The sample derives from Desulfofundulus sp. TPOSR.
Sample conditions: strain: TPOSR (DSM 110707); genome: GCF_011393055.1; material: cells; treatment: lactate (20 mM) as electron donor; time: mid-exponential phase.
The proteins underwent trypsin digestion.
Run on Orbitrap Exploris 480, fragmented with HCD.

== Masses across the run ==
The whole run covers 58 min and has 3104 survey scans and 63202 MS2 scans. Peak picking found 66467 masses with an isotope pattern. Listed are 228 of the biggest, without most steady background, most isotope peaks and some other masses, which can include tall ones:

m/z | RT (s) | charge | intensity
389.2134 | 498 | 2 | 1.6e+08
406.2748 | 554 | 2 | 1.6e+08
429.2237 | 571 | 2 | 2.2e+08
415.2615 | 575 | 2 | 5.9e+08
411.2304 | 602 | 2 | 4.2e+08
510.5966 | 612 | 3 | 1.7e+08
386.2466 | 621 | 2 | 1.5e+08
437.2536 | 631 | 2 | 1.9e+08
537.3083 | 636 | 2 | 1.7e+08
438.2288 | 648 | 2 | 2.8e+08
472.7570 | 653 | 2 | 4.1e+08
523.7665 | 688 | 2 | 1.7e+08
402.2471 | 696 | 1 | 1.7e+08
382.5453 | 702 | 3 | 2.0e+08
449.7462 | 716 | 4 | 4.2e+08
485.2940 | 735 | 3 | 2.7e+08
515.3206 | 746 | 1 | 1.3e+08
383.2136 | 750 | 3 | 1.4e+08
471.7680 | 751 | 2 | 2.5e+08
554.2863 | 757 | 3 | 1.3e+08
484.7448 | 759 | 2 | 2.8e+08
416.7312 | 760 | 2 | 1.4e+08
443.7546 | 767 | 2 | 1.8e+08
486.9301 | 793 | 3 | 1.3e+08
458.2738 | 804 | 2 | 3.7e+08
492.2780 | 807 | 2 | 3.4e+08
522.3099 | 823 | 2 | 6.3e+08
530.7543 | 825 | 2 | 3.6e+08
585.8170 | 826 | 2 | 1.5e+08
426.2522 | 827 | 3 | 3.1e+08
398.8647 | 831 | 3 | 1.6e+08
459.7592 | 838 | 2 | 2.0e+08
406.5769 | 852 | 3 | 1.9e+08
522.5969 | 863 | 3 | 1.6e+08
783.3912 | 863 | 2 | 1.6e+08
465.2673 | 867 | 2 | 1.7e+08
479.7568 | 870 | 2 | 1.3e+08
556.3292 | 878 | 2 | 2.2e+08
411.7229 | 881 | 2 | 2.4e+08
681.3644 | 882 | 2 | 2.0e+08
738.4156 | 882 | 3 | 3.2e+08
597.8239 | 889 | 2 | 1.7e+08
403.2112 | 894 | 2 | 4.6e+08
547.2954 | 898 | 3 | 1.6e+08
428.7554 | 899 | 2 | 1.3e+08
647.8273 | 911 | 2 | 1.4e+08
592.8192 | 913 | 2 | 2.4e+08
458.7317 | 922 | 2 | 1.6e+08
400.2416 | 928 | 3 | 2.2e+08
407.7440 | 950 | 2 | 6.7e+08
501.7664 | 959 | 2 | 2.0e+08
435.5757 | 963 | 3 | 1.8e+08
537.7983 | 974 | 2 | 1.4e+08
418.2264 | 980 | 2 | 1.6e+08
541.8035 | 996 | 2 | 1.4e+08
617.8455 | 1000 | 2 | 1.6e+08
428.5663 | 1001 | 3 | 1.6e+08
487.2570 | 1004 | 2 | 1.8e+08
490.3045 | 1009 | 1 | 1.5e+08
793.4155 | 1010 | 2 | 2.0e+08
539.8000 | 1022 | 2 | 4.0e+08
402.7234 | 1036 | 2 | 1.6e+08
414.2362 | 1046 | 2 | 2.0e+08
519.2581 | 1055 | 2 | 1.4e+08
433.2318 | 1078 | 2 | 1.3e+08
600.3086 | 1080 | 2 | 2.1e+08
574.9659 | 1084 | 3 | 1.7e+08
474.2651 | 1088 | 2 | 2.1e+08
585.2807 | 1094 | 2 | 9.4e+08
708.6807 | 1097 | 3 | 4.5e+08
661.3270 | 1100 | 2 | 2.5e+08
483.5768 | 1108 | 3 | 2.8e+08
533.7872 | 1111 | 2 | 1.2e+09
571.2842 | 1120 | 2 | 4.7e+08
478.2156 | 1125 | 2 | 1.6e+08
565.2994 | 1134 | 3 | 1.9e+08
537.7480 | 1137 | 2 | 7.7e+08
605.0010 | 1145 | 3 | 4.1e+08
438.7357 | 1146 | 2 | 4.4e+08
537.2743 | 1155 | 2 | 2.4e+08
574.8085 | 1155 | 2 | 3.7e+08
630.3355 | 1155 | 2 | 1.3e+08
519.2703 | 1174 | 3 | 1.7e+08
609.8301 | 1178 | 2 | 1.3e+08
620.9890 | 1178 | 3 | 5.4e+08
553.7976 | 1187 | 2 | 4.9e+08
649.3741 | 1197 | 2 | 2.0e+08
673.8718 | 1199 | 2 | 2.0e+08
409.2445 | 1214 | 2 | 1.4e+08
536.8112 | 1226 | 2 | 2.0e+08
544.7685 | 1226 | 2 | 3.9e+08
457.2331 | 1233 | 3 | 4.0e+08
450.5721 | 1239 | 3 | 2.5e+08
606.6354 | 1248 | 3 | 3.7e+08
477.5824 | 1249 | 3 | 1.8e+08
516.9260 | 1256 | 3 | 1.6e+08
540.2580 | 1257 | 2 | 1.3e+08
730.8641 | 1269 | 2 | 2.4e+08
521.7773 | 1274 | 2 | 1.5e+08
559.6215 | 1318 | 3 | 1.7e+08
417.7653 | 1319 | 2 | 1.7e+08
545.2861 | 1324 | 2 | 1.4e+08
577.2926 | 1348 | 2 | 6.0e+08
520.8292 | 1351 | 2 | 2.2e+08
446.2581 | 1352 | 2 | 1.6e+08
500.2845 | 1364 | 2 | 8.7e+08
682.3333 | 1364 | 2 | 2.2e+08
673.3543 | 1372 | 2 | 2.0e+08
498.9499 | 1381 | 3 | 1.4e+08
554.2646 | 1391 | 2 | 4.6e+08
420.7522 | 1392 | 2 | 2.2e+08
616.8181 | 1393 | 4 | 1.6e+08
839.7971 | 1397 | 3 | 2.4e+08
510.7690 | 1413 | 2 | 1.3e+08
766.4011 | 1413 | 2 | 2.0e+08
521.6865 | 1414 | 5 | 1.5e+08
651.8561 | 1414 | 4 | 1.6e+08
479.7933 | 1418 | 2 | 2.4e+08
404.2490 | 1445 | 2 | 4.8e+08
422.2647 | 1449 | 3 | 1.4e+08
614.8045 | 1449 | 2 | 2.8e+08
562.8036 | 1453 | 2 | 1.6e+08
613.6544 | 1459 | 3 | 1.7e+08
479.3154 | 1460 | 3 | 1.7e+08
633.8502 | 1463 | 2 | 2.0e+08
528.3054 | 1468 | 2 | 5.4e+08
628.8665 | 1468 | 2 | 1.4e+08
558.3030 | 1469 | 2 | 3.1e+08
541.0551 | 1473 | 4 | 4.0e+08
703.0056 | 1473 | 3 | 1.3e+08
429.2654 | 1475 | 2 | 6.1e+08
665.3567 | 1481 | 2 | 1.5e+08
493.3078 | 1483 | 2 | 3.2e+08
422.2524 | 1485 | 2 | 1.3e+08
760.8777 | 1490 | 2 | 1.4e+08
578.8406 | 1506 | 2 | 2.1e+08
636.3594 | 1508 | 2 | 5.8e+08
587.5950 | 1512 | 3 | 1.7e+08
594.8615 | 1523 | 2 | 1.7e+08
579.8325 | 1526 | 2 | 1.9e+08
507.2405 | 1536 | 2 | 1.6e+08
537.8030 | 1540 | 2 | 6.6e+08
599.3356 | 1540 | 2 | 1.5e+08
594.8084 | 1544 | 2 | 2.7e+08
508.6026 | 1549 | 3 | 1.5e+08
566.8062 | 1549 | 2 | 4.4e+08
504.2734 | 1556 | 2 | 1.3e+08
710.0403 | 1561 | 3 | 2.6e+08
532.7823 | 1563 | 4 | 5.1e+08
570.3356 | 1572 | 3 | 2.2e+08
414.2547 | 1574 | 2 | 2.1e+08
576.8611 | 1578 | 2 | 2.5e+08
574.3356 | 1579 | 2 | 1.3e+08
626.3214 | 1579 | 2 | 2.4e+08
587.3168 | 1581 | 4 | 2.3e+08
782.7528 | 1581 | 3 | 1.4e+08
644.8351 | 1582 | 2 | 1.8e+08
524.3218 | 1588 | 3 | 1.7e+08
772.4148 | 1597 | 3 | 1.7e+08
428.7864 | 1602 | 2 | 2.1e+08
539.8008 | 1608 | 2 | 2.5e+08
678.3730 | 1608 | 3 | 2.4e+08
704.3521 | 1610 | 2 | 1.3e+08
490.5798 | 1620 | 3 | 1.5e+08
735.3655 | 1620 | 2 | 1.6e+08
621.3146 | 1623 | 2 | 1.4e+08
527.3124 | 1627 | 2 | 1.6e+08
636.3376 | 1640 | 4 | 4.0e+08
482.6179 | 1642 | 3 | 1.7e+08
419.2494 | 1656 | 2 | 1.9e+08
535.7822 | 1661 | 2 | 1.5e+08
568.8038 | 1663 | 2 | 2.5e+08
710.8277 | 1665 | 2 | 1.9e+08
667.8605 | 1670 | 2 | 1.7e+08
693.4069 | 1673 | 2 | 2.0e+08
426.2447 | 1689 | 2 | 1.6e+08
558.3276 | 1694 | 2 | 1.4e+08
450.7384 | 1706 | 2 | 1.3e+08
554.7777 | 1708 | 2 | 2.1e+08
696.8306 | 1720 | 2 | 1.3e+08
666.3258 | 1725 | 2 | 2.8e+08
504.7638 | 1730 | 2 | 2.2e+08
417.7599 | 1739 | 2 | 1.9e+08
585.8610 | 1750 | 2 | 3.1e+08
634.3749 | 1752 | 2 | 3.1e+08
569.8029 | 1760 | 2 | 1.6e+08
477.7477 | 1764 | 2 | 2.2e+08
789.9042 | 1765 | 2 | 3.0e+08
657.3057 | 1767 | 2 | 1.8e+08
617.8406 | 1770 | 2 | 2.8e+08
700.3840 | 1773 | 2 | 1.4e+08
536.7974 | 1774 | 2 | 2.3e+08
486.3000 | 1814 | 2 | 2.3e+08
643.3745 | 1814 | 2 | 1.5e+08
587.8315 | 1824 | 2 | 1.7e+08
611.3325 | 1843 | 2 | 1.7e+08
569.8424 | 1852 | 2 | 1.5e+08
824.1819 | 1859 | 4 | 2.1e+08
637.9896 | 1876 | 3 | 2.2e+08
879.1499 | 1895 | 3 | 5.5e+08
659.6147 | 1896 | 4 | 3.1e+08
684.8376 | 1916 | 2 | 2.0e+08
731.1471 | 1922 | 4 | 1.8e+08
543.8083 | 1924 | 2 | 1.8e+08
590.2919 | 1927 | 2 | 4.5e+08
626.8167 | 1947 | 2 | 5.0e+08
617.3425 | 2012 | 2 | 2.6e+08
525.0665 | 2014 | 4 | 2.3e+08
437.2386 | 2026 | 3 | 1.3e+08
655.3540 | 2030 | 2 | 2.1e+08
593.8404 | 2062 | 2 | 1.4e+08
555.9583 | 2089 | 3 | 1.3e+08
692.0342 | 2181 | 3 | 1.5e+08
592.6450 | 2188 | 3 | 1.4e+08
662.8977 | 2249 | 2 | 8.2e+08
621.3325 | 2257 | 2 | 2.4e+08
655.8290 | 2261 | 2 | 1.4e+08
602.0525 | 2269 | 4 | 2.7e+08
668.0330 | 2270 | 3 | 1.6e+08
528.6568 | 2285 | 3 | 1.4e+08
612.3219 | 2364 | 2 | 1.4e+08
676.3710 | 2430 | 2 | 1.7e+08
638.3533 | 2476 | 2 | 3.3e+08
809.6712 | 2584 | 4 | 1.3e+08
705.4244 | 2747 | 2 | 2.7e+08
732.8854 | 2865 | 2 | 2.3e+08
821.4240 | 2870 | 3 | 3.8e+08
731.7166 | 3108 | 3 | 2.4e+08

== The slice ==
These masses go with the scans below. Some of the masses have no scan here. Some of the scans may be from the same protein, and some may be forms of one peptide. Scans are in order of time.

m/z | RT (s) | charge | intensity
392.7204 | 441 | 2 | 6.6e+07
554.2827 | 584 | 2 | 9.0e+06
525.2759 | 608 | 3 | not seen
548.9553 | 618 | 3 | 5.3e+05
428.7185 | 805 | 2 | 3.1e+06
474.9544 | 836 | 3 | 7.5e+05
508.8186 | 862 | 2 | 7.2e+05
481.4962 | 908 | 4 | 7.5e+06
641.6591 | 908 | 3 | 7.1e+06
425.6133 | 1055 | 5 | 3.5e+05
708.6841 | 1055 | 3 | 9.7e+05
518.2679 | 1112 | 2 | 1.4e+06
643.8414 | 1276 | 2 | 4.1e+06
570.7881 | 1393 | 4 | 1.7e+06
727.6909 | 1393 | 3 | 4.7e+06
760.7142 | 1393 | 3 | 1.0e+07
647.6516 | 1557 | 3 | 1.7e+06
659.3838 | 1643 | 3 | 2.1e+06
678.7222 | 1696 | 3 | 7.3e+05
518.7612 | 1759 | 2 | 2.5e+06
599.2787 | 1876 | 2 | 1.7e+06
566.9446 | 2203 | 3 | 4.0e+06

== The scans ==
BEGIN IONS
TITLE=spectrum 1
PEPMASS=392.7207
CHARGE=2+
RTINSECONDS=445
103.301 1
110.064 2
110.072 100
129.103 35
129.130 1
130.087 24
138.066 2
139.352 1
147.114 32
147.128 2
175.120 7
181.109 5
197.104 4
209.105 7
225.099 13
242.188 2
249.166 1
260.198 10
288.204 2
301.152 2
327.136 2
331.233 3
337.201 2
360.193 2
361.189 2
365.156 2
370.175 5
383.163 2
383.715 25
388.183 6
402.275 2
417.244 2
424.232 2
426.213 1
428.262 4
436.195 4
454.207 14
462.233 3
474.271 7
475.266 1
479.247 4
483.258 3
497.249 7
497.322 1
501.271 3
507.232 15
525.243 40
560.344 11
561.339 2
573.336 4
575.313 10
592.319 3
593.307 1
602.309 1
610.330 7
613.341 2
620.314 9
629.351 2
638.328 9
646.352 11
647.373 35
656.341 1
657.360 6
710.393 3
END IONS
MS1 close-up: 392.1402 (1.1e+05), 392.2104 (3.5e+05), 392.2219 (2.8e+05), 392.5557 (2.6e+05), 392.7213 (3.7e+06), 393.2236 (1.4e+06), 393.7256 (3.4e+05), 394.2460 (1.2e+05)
Assignments: y1 +K 147.11; y2 +L 260.20; y3 +A 331.23; y4 +A 402.28; y6 +GT 560.34; y7 +S 647.37; b2 +HS 225.10; b5 +GTA 454.21; b6 +A 525.24; b7 +L 638.33; y1-H2O 129.10; y1-NH3 130.09; y2-H2O 242.19; b4-H2O 365.16; b5-H2O 436.20; b6-H2O 507.23; b7-H2O 620.31; a2 197.10; a5 426.21; a6 497.25; a7 610.33; precursor-H2O++ 383.72; int(GTAA) 301.15; immonium H 110.07
Best hit: HSGTAALK
Reliability: firm
Source protein: Homocitrate synthase NifV (SAMN02745219_02409, A0A1M6IT90, Desulfofundulus thermosubterraneus)

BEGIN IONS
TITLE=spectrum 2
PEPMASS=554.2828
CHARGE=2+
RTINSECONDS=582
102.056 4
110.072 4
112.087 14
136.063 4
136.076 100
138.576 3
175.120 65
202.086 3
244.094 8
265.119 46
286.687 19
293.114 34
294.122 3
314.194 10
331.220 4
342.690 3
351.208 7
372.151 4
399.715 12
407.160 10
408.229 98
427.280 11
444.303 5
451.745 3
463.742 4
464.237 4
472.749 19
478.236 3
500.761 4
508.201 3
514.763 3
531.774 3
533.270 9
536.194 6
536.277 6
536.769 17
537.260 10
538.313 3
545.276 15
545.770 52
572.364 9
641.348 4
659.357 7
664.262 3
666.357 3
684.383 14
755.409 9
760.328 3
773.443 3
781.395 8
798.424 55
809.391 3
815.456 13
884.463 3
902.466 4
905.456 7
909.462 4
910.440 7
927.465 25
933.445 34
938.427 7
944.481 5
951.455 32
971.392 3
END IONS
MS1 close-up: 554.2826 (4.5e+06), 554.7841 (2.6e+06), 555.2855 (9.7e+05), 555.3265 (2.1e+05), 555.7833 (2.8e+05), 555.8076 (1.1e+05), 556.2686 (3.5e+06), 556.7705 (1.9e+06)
Assignments: y1 +R 175.12; y2 +R 331.22; y3 +I 444.30; y4 +Q 572.36; y4++ 286.69; y5++ +E 351.21; y6 +N 815.46; y6++ 408.23; y7 +E 944.48; y7++ 472.75; b2 +YE 293.11; b3 +N 407.16; b4 +E 536.19; b5 +Q 664.26; b7 +IR 933.45; y2-NH3 314.19; y3-NH3 427.28; y5-NH3 684.38; y5-NH3++ 342.69; y6-NH3 798.42; y6-NH3++ 399.72; y7-NH3 927.47; y7-H2O++ 463.74; y7-NH3++ 464.24; b6-NH3 760.33; a2 265.12; a4 508.20; a7 905.46; precursor-H2O++ 545.28; precursor-NH3++ 545.77; int(EN) 244.09; int(NEQ) 372.15; immonium E 102.06; immonium R-NH3 112.09; immonium Y 136.08
Best hit: YENEQIRR
Reliability: firm
Source protein: Large ribosomal subunit protein uL6 (rplF, A0A1M6G997, Desulfofundulus thermosubterraneus)

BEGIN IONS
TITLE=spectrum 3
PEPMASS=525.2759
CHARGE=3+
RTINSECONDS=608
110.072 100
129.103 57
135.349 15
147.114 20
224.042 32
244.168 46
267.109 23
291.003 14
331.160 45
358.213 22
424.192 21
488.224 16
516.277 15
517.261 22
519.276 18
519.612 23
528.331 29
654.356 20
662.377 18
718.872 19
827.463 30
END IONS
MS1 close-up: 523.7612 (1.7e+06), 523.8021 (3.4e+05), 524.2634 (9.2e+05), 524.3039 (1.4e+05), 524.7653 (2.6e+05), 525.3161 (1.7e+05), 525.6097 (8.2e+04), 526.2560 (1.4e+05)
Assignments: y1 +K 147.11; y2 +P 244.17; y3 +N 358.21; y13++ 654.36; y14++ +E 718.87; b2 +HE 267.11; b6++ 331.16; b8++ +AD 424.19; b10++ +GA 488.22; y1-H2O 129.10; precursor-H2O+++ 519.28; precursor-NH3+++ 519.61; immonium H 110.07
Best hit: HESGIHADGALKNPK
Reliability: firm
Source protein: Homocitrate synthase NifV (SAMN02745219_02409, A0A1M6IT90, Desulfofundulus thermosubterraneus)

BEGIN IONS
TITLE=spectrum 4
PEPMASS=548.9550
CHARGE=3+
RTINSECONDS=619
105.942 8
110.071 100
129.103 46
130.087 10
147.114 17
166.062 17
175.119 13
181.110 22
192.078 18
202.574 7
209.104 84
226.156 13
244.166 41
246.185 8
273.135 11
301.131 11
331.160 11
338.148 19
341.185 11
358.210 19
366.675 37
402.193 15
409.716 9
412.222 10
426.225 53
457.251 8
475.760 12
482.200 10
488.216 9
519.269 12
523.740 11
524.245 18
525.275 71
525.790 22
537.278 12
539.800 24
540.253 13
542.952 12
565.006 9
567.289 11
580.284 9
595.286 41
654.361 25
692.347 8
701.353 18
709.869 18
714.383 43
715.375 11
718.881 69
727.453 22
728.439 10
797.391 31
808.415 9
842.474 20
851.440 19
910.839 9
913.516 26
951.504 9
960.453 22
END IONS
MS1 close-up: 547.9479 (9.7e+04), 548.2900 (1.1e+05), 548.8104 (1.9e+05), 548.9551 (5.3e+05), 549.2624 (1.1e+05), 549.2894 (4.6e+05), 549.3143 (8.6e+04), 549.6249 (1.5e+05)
Compared with scan 3, the neutral mass is about 71.04 Da heavier. Recurring here: that scan's y1, y2, y3, y13++ and y14++. Shifted by that mass, divided by the ion's charge: scan 3's b2 to 338.15 (b3 here), b6++ to 366.68 (b7++ here), b10++ to 523.74 (b11++ here).
Assignments: y1 +K 147.11; y2 +P 244.17; y3 +N 358.21; y7 727.45; y8 +D 842.47; y9 +A 913.52; y9++ 457.25; y10++ +H 525.79; y13++ +SGI 654.36; y14++ +E 718.88; y15+++ +H 525.28; b2 +AH 209.10; b3 +E 338.15; b5 +SG 482.20; b6 +I 595.29; b7++ +H 366.68; b8++ +A 402.19; b10++ +DG 488.22; b11++ +A 523.74; b12++ +L 580.28; b14++ +KN 701.35; y1-H2O 129.10; y1-NH3 130.09; y2-H2O 226.16; y3-NH3 341.19; y14-H2O++ 709.87; b14-H2O++ 692.35; a2 181.11; a6 567.29; precursor-H2O+++ 542.95; immonium H 110.07
Best hit: AHESGIHADGALKNPK
Reliability: firm
Source protein: Homocitrate synthase NifV (SAMN02745219_02409, A0A1M6IT90, Desulfofundulus thermosubterraneus)

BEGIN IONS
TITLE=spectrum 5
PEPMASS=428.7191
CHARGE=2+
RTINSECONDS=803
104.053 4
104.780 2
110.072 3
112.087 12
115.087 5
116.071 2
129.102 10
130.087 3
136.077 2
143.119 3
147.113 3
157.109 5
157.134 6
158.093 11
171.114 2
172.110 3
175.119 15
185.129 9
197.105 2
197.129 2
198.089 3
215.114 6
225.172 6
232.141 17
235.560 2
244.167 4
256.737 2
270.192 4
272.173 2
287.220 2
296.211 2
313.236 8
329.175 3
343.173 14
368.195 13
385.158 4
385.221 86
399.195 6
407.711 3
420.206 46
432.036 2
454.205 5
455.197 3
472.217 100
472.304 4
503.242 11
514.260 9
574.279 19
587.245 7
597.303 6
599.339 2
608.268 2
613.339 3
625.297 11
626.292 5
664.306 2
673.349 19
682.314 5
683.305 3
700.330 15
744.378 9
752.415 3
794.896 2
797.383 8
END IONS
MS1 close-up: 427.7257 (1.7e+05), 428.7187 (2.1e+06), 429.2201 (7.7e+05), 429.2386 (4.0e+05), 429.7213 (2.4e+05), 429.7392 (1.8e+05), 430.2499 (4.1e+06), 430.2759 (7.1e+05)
Assignments: y1 +R 175.12; y2 +G 232.14; y3 +E[Dehydrated] 343.17; y4 +E 472.22; y5 +D 587.25; y6 +L 700.33; b2 +RL 270.19; b3 +D 385.22; b4 +E 514.26; b5 +E[Dehydrated] 625.30; b6 +G 682.31; y1-H2O 157.11; y1-NH3 158.09; y2-NH3 215.11; y4-H2O 454.21; y6-NH3 683.31; b3-NH3 368.20; b5-NH3 608.27; b6-H2O 664.31; a5 597.30; precursor-NH3++ 420.21; immonium R-NH3 112.09
Best hit: RLDEE[Dehydrated]GR
Reliability: fair
Other possibilities: RIDEE[Dehydrated]GR [speculative]
Source protein: Large ribosomal subunit protein uL6 (rplF, A0A1M6G997, Desulfofundulus thermosubterraneus)

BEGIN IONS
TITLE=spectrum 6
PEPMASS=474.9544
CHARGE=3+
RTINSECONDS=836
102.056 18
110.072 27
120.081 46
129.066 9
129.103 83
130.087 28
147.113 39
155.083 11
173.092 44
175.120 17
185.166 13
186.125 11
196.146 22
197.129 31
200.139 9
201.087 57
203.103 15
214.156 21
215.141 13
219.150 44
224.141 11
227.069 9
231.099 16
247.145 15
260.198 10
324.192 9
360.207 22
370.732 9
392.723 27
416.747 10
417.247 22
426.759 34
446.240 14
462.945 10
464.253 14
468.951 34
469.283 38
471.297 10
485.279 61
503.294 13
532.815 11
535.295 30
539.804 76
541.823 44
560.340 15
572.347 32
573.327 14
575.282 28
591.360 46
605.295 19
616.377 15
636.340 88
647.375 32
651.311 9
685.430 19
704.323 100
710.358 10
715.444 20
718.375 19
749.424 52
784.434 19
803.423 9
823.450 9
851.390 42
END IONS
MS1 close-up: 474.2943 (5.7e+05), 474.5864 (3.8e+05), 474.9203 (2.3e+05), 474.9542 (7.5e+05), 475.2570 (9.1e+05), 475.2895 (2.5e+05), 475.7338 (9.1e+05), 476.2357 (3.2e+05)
Relative to scan 1, the neutral mass is about 638.41 Da heavier. Shared peaks include that scan's y1, y2, y6 and y7.
Assignments: y1 +K 147.11; y2 +L 260.20; y6 560.34; y7 +S 647.38; y7++ 324.19; y8 +H 784.43; y8++ 392.72; y10++ +GK 485.28; y11++ +I 541.82; y12++ +V 591.36; y1-H2O 129.10; y1-NH3 130.09; y11-H2O++ 532.82; b2-H2O 224.14; b12-H2O++ 573.33; a2 214.16; precursor-H2O+++ 468.95; precursor-NH3+++ 469.28; immonium H 110.07
Best hit: QIVIGKHSGTAALK
Reliability: firm
Source protein: Homocitrate synthase NifV (SAMN02745219_02409, A0A1M6IT90, Desulfofundulus thermosubterraneus)
Looks chimeric with: VFEEEAAR [z=2] - y1 175.12; b2 247.15; y4 446.24; y5 575.28; y6 704.32; y7 851.39

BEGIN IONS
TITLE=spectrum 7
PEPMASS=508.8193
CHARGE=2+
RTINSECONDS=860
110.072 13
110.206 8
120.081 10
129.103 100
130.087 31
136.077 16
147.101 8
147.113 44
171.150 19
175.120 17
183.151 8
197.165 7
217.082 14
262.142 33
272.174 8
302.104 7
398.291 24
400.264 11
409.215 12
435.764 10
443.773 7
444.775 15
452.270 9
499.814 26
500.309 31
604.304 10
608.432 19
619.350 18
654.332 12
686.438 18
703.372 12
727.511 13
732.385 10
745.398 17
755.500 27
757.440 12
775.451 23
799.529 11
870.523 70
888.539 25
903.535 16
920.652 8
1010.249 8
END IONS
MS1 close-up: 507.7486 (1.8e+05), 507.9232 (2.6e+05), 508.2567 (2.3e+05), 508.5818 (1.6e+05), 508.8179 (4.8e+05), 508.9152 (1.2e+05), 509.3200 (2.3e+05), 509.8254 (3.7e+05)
Assignments: y1 +K 147.11; y2 +D 262.14; y3 +F 409.22; y5 +PL 619.35; y6 +R 775.45; y7 +K 903.54; y7++ 452.27; b3 +LKR 398.29; b5 +PL 608.43; b6 +F 755.50; b7 +D 870.52; b7++ 435.76; y1-H2O 129.10; y1-NH3 130.09; y6-H2O 757.44; precursor-H2O++ 499.81; precursor-NH3++ 500.31; immonium F 120.08
Best hit: LKRPLFDK
Reliability: firm
Source protein: Homocitrate synthase NifV (SAMN02745219_02409, A0A1M6IT90, Desulfofundulus thermosubterraneus)

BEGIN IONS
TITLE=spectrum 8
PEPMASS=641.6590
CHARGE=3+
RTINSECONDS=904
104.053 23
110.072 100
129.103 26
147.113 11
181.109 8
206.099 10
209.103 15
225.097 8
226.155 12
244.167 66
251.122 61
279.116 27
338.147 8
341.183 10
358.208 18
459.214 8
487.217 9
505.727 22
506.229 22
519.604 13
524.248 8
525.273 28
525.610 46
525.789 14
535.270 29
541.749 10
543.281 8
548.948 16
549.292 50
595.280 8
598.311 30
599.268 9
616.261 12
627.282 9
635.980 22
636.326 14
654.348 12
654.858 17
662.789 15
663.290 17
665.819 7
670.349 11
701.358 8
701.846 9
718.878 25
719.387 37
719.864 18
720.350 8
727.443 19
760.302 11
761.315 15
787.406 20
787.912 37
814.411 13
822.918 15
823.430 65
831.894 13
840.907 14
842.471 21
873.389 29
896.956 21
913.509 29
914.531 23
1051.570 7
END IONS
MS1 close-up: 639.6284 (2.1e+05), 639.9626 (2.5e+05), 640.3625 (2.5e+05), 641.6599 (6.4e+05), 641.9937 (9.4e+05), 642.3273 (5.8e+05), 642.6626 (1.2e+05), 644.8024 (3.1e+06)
Against scan 4, the neutral mass is about 278.11 Da heavier. Shared peaks include scan 4's y3, y7, y8, y9, y10++, y13++, y14++ and y15+++. Shifted by that mass, divided by the ion's charge: scan 4's b2 to 487.22 (b4 here), b3 to 616.26 (b5 here), b5 to 760.30 (b7 here), b6 to 873.39 (b8 here), b7++ to 505.73 (b9++ here).
Assignments: y1 +K 147.11; y2 +P 244.17; y3 +N 358.21; y7 727.44; y8 +D 842.47; y9 +A 913.51; y10++ +H 525.79; y13++ +SGI 654.35; y14++ +E 718.88; y15++ +H 787.41; y15+++ 525.27; y16++ +A 822.92; y16+++ 548.95; b2 +MF 279.12; b4 +AH 487.22; b5 +E 616.26; b7 +SG 760.30; b8 +I 873.39; b9++ +H 505.73; b12++ +ADG 627.28; b13++ +A 662.79; y1-H2O 129.10; y2-H2O 226.16; y3-NH3 341.18; y16-NH3++ 814.41; b16-NH3++ 831.89; a2 251.12; a4 459.21; precursor-NH3+++ 635.98; int(AH-CO) 181.11; int(AH) 209.10; int(AHE) 338.15; immonium M 104.05; immonium H 110.07; b9++ isotope 506.23; y15+++ isotope 525.61; b13++ isotope 663.29; y14++ isotope 719.39; y15++ isotope 787.91
Best hit: MFAHESGIHADGALKNPK
Reliability: firm
Source protein: Homocitrate synthase NifV (SAMN02745219_02409, A0A1M6IT90, Desulfofundulus thermosubterraneus)

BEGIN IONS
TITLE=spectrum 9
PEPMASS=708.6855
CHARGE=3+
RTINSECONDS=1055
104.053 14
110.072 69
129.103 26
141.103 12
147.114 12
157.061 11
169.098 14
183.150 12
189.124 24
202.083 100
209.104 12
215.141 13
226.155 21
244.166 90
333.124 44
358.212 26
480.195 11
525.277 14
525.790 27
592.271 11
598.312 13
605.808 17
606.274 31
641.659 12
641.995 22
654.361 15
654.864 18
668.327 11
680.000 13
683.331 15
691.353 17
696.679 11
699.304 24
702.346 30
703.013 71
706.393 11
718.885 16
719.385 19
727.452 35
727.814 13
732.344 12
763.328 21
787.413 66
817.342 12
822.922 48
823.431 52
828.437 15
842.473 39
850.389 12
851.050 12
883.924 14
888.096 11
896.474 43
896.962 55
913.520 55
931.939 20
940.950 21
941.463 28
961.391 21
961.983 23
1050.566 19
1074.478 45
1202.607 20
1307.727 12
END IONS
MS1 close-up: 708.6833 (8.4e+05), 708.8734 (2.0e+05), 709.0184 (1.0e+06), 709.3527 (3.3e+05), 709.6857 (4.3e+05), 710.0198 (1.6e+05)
Relative to scan 8, this peptide measures about 201.08 Da heavier. The peaks in common include that scan's y7, y8, y9, y10++, y13++, y14++, y15++ and y16++. Shifted by that mass, divided by the ion's charge: that scan's b2 to 480.20 (b4 here), b5 to 817.34 (b7 here), b7 to 961.39 (b9 here), b8 to 1074.48 (b10 here), b9++ to 606.27 (b11++ here).
Assignments: y1 +K 147.11; y2 +P 244.17; y3 +N 358.21; y7 727.45; y8 +D 842.47; y9 +A 913.52; y10 +H 1050.57; y10++ 525.79; y13 +SGI 1307.73; y13++ 654.36; y14++ +E 718.89; y15++ +H 787.41; y16++ +A 822.92; y17++ +F 896.47; y18++ +M 961.98; y18+++ 641.66; b2 +SN 202.08; b3 +M 333.12; b4 +F 480.20; b7 +AHE 817.34; b9 +SG 961.39; b10 +I 1074.48; b11++ +H 606.27; b13++ +AD 699.30; b14++ +G 727.81; b15++ +A 763.33; b17++ +LK 883.92; b18++ +N 940.95; y1-H2O 129.10; y2-H2O 226.16; b18-H2O++ 931.94; precursor-NH3+++ 703.01; int(AH) 209.10; immonium M 104.05; immonium H 110.07; y18+++ isotope 642.00; y13++ isotope 654.86; y14++ isotope 719.39; y16++ isotope 823.43
Best hit: SNMFAHESGIHADGALKNPK
Reliability: firm
Source protein: Homocitrate synthase NifV (SAMN02745219_02409, A0A1M6IT90, Desulfofundulus thermosubterraneus)

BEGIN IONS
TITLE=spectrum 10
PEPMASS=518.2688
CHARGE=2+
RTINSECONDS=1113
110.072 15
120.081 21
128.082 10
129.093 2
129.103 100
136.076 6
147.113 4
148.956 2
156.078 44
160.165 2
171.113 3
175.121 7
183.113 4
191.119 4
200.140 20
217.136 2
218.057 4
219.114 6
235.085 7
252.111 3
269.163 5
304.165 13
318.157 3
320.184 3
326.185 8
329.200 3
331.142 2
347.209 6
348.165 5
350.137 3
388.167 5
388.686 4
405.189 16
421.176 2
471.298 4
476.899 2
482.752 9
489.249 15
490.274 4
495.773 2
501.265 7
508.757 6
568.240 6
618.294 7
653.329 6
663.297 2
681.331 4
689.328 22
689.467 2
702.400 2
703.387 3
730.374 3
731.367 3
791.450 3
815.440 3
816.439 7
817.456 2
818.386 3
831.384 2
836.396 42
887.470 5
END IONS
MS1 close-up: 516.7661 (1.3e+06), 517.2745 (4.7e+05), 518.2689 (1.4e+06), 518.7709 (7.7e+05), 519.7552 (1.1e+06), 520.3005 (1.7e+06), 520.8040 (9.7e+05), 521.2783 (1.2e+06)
Assignments: y1 +H 156.08; y2 +I 269.16; y3 +G 326.19; y4 +Y 489.25; y5 +E 618.29; y6 +A 689.33; y7 +F 836.40; y8++ +K 482.75; b2 +AK 200.14; b3 +F 347.21; y7-H2O 818.39; b2-NH3 183.11; b3-H2O 329.20; int(GI) 171.11; int(FA-CO) 191.12; int(FA) 219.11; int(EYG) 350.14; int(AEYG) 421.18; immonium H 110.07; immonium F 120.08; immonium Y 136.08
Best hit: AKFAEYGIH
Reliability: firm
Source protein: Homocitrate synthase NifV (SAMN02745219_02409, A0A1M6IT90, Desulfofundulus thermosubterraneus)

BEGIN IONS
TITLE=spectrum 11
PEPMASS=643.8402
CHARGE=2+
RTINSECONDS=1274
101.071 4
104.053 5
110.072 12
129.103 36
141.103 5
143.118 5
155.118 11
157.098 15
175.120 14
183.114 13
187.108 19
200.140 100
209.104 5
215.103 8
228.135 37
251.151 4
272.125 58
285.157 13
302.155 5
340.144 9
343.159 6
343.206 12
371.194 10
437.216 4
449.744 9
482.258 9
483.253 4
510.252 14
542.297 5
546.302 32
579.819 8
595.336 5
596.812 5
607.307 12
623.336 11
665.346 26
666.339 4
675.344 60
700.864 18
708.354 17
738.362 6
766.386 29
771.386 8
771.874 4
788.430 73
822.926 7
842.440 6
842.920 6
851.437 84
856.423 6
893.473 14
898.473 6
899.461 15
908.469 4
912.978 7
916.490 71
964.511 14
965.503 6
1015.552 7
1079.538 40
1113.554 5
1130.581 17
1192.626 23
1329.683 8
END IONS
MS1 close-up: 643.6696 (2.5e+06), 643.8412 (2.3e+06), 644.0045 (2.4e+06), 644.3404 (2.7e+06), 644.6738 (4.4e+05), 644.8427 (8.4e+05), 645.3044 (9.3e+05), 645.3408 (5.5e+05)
Assignments: y1 +R 175.12; y5 546.30; y6 +E 675.34; y7 +I 788.43; y8 +Q 916.49; y9 +V 1015.55; y10 +D 1130.58; b2 +GV 157.10; b3 +D 272.13; b4 +V 371.19; y8-H2O 898.47; y8-NH3 899.46; y8-H2O++ 449.74; y10-NH3 1113.55; a2 129.10; immonium Q 101.07
Best hit: GVDVQIEGNTVR
Reliability: firm
Source protein: Large ribosomal subunit protein uL6 (rplF, A0A1M6G997, Desulfofundulus thermosubterraneus)

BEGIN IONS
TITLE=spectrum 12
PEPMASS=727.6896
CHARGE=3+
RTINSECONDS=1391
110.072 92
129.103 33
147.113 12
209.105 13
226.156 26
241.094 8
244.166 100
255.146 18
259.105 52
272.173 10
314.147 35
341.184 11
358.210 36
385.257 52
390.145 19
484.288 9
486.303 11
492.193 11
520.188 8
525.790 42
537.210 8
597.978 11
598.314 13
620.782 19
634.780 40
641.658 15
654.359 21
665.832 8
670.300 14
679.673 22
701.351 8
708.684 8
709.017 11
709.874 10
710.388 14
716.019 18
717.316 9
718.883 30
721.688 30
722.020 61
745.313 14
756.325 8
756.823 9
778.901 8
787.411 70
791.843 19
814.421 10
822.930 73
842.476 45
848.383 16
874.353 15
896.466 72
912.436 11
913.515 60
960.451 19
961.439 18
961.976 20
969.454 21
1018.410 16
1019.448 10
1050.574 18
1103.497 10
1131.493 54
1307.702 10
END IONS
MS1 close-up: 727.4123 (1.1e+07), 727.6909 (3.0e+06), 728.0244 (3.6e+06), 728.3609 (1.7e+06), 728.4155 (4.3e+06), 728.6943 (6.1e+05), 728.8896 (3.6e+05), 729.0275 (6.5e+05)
Against scan 9, the neutral mass is about 57.01 Da heavier. Recurring here: that scan's y13, y13++, y14++, y15++, y16++, y17++, y18++ and y18+++. Shifted by that mass: scan 9's b3 to 390.15 (b4 here), b4 to 537.21 (b5 here), b7 to 874.35 (b8 here), b9 to 1018.41 (b10 here), b10 to 1131.49 (b11 here).
Assignments: y1 +K 147.11; y2 +P 244.17; y3 +N 358.21; y4 +K 486.30; y8 842.48; y9 +A 913.52; y10 +H 1050.57; y10++ 525.79; y13 +SGI 1307.70; y13++ 654.36; y14++ +E 718.88; y15++ +H 787.41; y16++ +A 822.93; y17++ +F 896.47; y18++ +M 961.98; y18+++ 641.66; y19+++ +N 679.67; y20+++ +S 708.68; b3 +GSN 259.11; b4 +M 390.15; b5 +F 537.21; b7 +AH 745.31; b8 +E 874.35; b10 +SG 1018.41; b11 +I 1131.49; b12++ +H 634.78; b13++ +A 670.30; b15++ +DG 756.33; b16++ +A 791.84; b17++ +L 848.38; b18++ +K 912.44; b19++ +N 969.45; y1-H2O 129.10; y2-H2O 226.16; y3-NH3 341.18; y14-H2O++ 709.87; y15-NH3++ 778.90; y16-NH3++ 814.42; b3-H2O 241.09; b5-NH3 520.19; b19-H2O++ 960.45; a7 717.32; a11 1103.50; precursor-H2O+++ 721.69; precursor-NH3+++ 722.02; int(AH) 209.11; immonium H 110.07; y20+++ isotope 709.02; b15++ isotope 756.82
Best hit: GSNMFAHESGIHADGALKNPK
Reliability: firm
Source protein: Homocitrate synthase NifV (SAMN02745219_02409, A0A1M6IT90, Desulfofundulus thermosubterraneus)

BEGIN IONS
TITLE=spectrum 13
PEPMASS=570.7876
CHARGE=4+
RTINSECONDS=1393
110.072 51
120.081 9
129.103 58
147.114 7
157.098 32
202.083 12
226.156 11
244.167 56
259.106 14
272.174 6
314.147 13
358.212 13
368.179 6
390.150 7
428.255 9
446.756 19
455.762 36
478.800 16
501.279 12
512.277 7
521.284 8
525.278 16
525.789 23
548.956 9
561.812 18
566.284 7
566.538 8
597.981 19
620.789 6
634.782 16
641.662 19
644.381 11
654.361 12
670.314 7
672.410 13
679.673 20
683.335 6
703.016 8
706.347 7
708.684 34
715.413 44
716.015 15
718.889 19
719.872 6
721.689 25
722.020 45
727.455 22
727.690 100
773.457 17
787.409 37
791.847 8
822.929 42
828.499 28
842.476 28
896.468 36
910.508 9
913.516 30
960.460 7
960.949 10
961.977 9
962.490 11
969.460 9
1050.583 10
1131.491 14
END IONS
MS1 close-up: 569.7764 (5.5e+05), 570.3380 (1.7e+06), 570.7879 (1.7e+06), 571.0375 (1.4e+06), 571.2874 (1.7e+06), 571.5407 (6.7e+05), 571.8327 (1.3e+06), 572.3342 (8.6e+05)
Compared with scan 12, the neutral mass is about 99.07 Da heavier. The two peak together, so the shorter may have broken off the longer in the ion source. Shared peaks include scan 12's y13++, y14++, y15++, y16++, y17++, y18+++, y19+++ and y20+++. Moved by the same mass, divided by the ion's charge: scan 12's b18++ to 961.98 (b19++ here).
Assignments: y1 +K 147.11; y2 +P 244.17; y3 +N 358.21; y7 727.46; y8 +D 842.48; y9 +A 913.52; y10 +H 1050.58; y10++ 525.79; y13++ +SGI 654.36; y14++ +E 718.89; y15++ +H 787.41; y15+++ 525.28; y16++ +A 822.93; y16+++ 548.96; y17++ +F 896.47; y17+++ 597.98; y18+++ +M 641.66; y19+++ +N 679.67; y20+++ +S 708.68; y21+++ +G 727.69; b2 +VG 157.10; b19++ 961.98; y2-H2O 226.16; a2 129.10; precursor-H2O++++ 566.28; precursor-NH3++++ 566.54; int(SN) 202.08; int(GSN) 259.11; int(GSNM) 390.15; immonium H 110.07; immonium F 120.08
Best hit: VGSNMFAHESGIHADGALKNPK
Reliability: firm
Source protein: Homocitrate synthase NifV (SAMN02745219_02409, A0A1M6IT90, Desulfofundulus thermosubterraneus)

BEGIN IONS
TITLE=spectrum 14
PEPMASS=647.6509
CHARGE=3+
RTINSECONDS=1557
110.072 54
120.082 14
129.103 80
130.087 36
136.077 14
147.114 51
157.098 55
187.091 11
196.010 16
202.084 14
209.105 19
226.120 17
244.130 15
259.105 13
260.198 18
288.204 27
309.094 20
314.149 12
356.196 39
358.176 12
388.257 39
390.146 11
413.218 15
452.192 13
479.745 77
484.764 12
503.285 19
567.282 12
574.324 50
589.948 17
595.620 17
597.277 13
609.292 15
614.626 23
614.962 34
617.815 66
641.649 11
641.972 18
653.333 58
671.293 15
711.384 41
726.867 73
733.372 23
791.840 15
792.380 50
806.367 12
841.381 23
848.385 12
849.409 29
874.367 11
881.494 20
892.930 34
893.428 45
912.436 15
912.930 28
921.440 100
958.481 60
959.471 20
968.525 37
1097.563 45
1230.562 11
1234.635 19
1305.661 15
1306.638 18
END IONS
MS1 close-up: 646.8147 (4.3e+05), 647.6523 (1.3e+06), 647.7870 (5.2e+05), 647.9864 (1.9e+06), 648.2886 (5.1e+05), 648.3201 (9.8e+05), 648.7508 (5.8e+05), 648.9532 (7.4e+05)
Compared with scan 13, the neutral mass is about 339.19 Da lighter. Shared peaks include that scan's b2 and y1. Moved by the same mass, divided by the ion's charge: that scan's y7 to 388.26 (y4 here), y8 to 503.29 (y5 here), y9 to 574.32 (y6 here), y10 to 711.38 (y7 here), y10++ to 356.20 (y7++ here).
Assignments: y1 +K 147.11; y2 +L 260.20; y4 +GA 388.26; y5 +D 503.29; y6 +A 574.32; y7 +H 711.38; y7++ 356.20; y9 +GI 881.49; y10 +S 968.53; y10++ 484.76; y11 +E 1097.56; y12 +H 1234.64; y12++ 617.82; y13 +A 1305.66; y13++ 653.33; y14++ +F 726.87; y15++ +M 792.38; y16++ +N 849.41; y17++ +S 892.93; y17+++ 595.62; y18++ +G 921.44; y18+++ 614.63; b2 +VG 157.10; b3 +S 244.13; b4 +N 358.18; b12 1230.56; b17++ 841.38; y1-NH3 130.09; y18-H2O++ 912.44; y18-NH3++ 912.93; b3-H2O 226.12; a2 129.10; precursor-H2O+++ 641.65; precursor-NH3+++ 641.97; int(SN) 202.08; int(AH) 209.11; int(GSN) 259.11; int(GSNM) 390.15; immonium H 110.07; immonium F 120.08; y18+++ isotope 614.96; y17++ isotope 893.43
Best hit: VGSNMFAHESGIHADGALK
Reliability: firm
Source protein: Homocitrate synthase NifV (SAMN02745219_02409, A0A1M6IT90, Desulfofundulus thermosubterraneus)

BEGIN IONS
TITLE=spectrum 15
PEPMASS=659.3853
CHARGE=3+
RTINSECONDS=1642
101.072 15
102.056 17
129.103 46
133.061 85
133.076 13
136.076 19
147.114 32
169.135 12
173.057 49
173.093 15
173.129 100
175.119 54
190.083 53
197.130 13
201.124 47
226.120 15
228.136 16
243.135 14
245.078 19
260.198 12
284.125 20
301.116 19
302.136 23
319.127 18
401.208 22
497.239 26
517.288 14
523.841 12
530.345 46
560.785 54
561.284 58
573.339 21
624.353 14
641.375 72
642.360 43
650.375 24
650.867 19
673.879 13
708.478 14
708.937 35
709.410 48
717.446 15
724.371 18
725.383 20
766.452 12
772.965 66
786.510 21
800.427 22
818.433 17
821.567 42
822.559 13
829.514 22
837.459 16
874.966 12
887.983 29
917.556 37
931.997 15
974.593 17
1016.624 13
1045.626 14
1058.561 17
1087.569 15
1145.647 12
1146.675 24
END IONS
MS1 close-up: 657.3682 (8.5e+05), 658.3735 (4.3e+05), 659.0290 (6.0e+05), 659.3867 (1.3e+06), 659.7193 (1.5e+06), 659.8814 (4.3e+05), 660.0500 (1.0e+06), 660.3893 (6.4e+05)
Assignments: y1 +N 133.06; y2 +G 190.08; y3 +E 319.13; b7 708.48; b8 +L 821.57; b10++ +PQ 523.84; b14++ 708.94; b15++ +Q 772.97; b16++ +I 829.51; y2-NH3 173.06; y3-H2O 301.12; int(PQGVD) 497.24; immonium Q 101.07; immonium E 102.06
Best hit: IGKKPIALPQGVDVQIEGN
Reliability: good
Source protein: Large ribosomal subunit protein uL6 (rplF, A0A1M6G997, Desulfofundulus thermosubterraneus)

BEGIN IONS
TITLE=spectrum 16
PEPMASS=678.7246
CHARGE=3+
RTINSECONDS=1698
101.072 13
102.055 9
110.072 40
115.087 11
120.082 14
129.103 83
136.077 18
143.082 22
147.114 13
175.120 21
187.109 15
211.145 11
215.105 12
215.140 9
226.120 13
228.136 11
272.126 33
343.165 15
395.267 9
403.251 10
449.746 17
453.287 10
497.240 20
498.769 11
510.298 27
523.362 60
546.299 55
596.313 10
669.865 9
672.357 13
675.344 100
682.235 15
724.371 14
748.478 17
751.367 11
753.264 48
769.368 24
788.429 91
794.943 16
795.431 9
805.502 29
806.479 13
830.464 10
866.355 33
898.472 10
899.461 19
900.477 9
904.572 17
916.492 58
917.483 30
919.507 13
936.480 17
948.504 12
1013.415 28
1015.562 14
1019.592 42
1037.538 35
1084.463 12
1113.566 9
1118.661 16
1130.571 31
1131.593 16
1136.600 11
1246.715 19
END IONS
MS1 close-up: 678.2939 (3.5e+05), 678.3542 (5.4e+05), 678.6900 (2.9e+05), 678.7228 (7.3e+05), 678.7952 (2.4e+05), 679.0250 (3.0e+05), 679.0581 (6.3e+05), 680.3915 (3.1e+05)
Against scan 11, this peptide measures about 747.49 Da heavier. Shared peaks include scan 11's y1, y5, y6, y7, y8, y9 and y10. Moved by the same mass: that scan's b2 to 904.57 (b9 here), b3 to 1019.59 (b10 here), b4 to 1118.66 (b11 here).
Assignments: y1 +R 175.12; y5 546.30; y6 +E 675.34; y7 +I 788.43; y8 +Q 916.49; y9 +V 1015.56; y10 +D 1130.57; b5 523.36; b7 +PQ 748.48; b8 +G 805.50; b8++ 403.25; b9 +V 904.57; b10 +D 1019.59; b10++ 510.30; b11 +V 1118.66; b12 +Q 1246.72; b16++ 830.46; y8-H2O 898.47; y8-NH3 899.46; y8-H2O++ 449.75; y10-NH3 1113.57; int(VD-CO) 187.11; int(PI) 211.15; int(VD) 215.11; int(PQ) 226.12; int(VQ) 228.14; int(GVD) 272.13; int(DVQ) 343.17; int(PIAL) 395.27; int(PQGVD) 497.24; immonium Q 101.07; immonium E 102.06
Best hit: KPIALPQGVDVQIEGNTVR
Reliability: good
Source protein: Large ribosomal subunit protein uL6 (rplF, A0A1M6G997, Desulfofundulus thermosubterraneus)

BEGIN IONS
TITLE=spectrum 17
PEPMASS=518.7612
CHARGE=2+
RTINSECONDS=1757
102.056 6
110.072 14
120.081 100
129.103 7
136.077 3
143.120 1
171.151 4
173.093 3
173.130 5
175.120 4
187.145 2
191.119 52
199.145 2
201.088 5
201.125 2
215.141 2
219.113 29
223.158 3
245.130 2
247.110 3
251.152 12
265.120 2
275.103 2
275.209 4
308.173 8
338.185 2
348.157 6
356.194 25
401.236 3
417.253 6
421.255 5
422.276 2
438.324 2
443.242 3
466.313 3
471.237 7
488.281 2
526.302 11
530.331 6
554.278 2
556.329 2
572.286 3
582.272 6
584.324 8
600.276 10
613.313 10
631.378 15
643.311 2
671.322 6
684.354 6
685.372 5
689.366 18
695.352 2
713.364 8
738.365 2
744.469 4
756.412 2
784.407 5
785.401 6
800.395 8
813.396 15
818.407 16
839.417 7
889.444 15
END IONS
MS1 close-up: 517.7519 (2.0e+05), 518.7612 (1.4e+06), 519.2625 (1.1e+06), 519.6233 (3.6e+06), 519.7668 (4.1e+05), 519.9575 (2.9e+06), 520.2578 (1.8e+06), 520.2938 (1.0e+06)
Assignments: y3 +HLS 356.19; y5 +GI 526.30; y6 +Y 689.37; y7 +E 818.41; y8 +A 889.44; b2 +FA 219.11; b3 +E 348.16; y2-H2O 201.13; y3-H2O 338.19; y7-H2O 800.40; a2 191.12; int(AE-CO) 173.09; int(AE) 201.09; int(IH-CO) 223.16; int(IH) 251.15; int(GIH) 308.17; int(GIHL) 421.26; int(YGIH) 471.24; immonium E 102.06; immonium H 110.07; immonium F 120.08; immonium Y 136.08
Best hit: FAEYGIHLS
Reliability: firm
Source protein: Homocitrate synthase NifV (SAMN02745219_02409, A0A1M6IT90, Desulfofundulus thermosubterraneus)

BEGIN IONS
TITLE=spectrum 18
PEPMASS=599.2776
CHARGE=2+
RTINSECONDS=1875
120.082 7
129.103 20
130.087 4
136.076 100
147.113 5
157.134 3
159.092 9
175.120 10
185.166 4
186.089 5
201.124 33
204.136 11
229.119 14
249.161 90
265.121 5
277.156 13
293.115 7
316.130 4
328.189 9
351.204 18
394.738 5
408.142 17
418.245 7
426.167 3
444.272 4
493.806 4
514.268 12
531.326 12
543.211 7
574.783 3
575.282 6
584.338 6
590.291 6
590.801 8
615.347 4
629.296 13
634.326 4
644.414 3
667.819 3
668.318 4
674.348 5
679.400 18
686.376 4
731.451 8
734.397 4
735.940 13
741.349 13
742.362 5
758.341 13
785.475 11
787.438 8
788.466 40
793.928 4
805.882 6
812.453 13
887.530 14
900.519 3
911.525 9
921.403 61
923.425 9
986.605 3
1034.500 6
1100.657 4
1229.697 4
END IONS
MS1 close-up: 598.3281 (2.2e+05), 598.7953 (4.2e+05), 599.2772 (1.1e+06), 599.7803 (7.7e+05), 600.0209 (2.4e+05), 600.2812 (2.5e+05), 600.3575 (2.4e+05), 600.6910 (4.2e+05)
Assignments: y1 +K 147.11; y2 +G 204.14; y3 +F 351.20; y4 +Y 514.27; y5 +D 629.30; y6 +E 758.34; y7 +Y 921.40; b2 +YI 277.16; y1-H2O 129.10; y1-NH3 130.09; a2 249.16; int(YE-CO) 265.12; int(YE) 293.12; int(YED) 408.14; int(DYF) 426.17; immonium F 120.08; immonium Y 136.08
Best hit: YIYEDYFGK
Reliability: firm
Source protein: Homocitrate synthase NifV (SAMN02745219_02409, A0A1M6IT90, Desulfofundulus thermosubterraneus)

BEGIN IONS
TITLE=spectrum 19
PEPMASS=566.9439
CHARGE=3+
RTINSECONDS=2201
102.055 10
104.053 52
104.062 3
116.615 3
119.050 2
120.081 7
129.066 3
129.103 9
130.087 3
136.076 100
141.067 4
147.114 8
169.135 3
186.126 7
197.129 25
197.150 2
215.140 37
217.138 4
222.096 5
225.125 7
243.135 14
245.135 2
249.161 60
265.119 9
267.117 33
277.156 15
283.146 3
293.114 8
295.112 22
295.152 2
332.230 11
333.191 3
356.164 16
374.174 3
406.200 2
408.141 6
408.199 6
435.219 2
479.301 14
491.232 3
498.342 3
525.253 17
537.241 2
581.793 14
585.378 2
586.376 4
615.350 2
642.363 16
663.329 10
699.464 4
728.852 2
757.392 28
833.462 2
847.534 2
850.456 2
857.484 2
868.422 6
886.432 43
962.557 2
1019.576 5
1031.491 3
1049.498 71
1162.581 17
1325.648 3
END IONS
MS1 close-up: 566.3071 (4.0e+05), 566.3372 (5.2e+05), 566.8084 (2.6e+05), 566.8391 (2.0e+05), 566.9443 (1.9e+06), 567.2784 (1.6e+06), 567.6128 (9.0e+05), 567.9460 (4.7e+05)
Assignments: y1 +K 147.11; y3 +GK 332.23; y4 +F 479.30; y5 +Y 642.36; y6 +D 757.39; y7 +E 886.43; y8 +Y 1049.50; y8++ 525.25; y9 +I 1162.58; y9++ 581.79; y10 +Y 1325.65; y10++ 663.33; y11++ +M 728.85; b2 +EL 243.14; b3 +M 374.17; b4 +Y 537.24; y1-H2O 129.10; y1-NH3 130.09; y7-H2O 868.42; y8-H2O 1031.49; b2-H2O 225.13; b3-H2O 356.16; a1 102.06; a2 215.14; int(GK) 186.13; int(LM-CO) 217.14; int(LM) 245.14; int(YI-CO) 249.16; int(YE-CO) 265.12; int(MY-CO) 267.12; int(YI) 277.16; int(YE) 293.11; int(MY) 295.11; int(FGK) 333.19; int(IYE) 406.20; int(YED) 408.14; int(LMY) 408.20; immonium M 104.05; immonium F 120.08; immonium Y 136.08
Best hit: ELMYIYEDYFGKK
Reliability: firm
Source protein: Homocitrate synthase NifV (SAMN02745219_02409, A0A1M6IT90, Desulfofundulus thermosubterraneus)

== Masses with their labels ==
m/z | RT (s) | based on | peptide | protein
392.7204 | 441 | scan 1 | HSGTAALK | Homocitrate synthase NifV (A0A1M6IT90)
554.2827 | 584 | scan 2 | YENEQIRR | rplF
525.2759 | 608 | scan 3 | HESGIHADGALKNPK | Homocitrate synthase NifV (A0A1M6IT90)
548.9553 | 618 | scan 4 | AHESGIHADGALKNPK | Homocitrate synthase NifV (A0A1M6IT90)
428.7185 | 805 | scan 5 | RLDEE[Dehydrated]GR (I or L uncertain) | rplF
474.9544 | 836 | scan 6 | QIVIGKHSGTAALK | Homocitrate synthase NifV (A0A1M6IT90)
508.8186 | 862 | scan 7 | LKRPLFDK | Homocitrate synthase NifV (A0A1M6IT90)
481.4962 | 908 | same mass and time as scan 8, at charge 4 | MFAHESGIHADGALKNPK | Homocitrate synthase NifV (A0A1M6IT90)
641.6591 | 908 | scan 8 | MFAHESGIHADGALKNPK | Homocitrate synthase NifV (A0A1M6IT90)
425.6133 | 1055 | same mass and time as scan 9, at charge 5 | SNMFAHESGIHADGALKNPK | Homocitrate synthase NifV (A0A1M6IT90)
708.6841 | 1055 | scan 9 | SNMFAHESGIHADGALKNPK | Homocitrate synthase NifV (A0A1M6IT90)
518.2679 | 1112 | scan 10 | AKFAEYGIH | Homocitrate synthase NifV (A0A1M6IT90)
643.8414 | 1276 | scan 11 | GVDVQIEGNTVR | rplF
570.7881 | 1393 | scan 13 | VGSNMFAHESGIHADGALKNPK | Homocitrate synthase NifV (A0A1M6IT90)
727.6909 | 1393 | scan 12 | GSNMFAHESGIHADGALKNPK | Homocitrate synthase NifV (A0A1M6IT90)
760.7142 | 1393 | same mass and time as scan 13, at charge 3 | VGSNMFAHESGIHADGALKNPK | Homocitrate synthase NifV (A0A1M6IT90)
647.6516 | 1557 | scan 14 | VGSNMFAHESGIHADGALK | Homocitrate synthase NifV (A0A1M6IT90)
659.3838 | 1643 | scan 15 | IGKKPIALPQGVDVQIEGN | rplF
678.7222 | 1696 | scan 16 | KPIALPQGVDVQIEGNTVR | rplF
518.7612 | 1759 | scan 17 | FAEYGIHLS | Homocitrate synthase NifV (A0A1M6IT90)
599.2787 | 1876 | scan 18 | YIYEDYFGK | Homocitrate synthase NifV (A0A1M6IT90)
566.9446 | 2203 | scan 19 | ELMYIYEDYFGKK | Homocitrate synthase NifV (A0A1M6IT90)

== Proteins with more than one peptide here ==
- Scans 1, 3, 4, 6, 7, 8, 9, 10, 12, 13, 14, 17, 18 and 19: 14 peptides of Homocitrate synthase NifV (SAMN02745219_02409, A0A1M6IT90, Desulfofundulus thermosubterraneus). These scans cover residues 290-311, 326-350 and 368-388 of its 388 residues.
- Scans 2, 5, 11, 15 and 16: 5 peptides of Large ribosomal subunit protein uL6 (rplF, A0A1M6G997, Desulfofundulus thermosubterraneus). These scans cover residues 4-25, 44-50 and 165-172 of its 183 residues.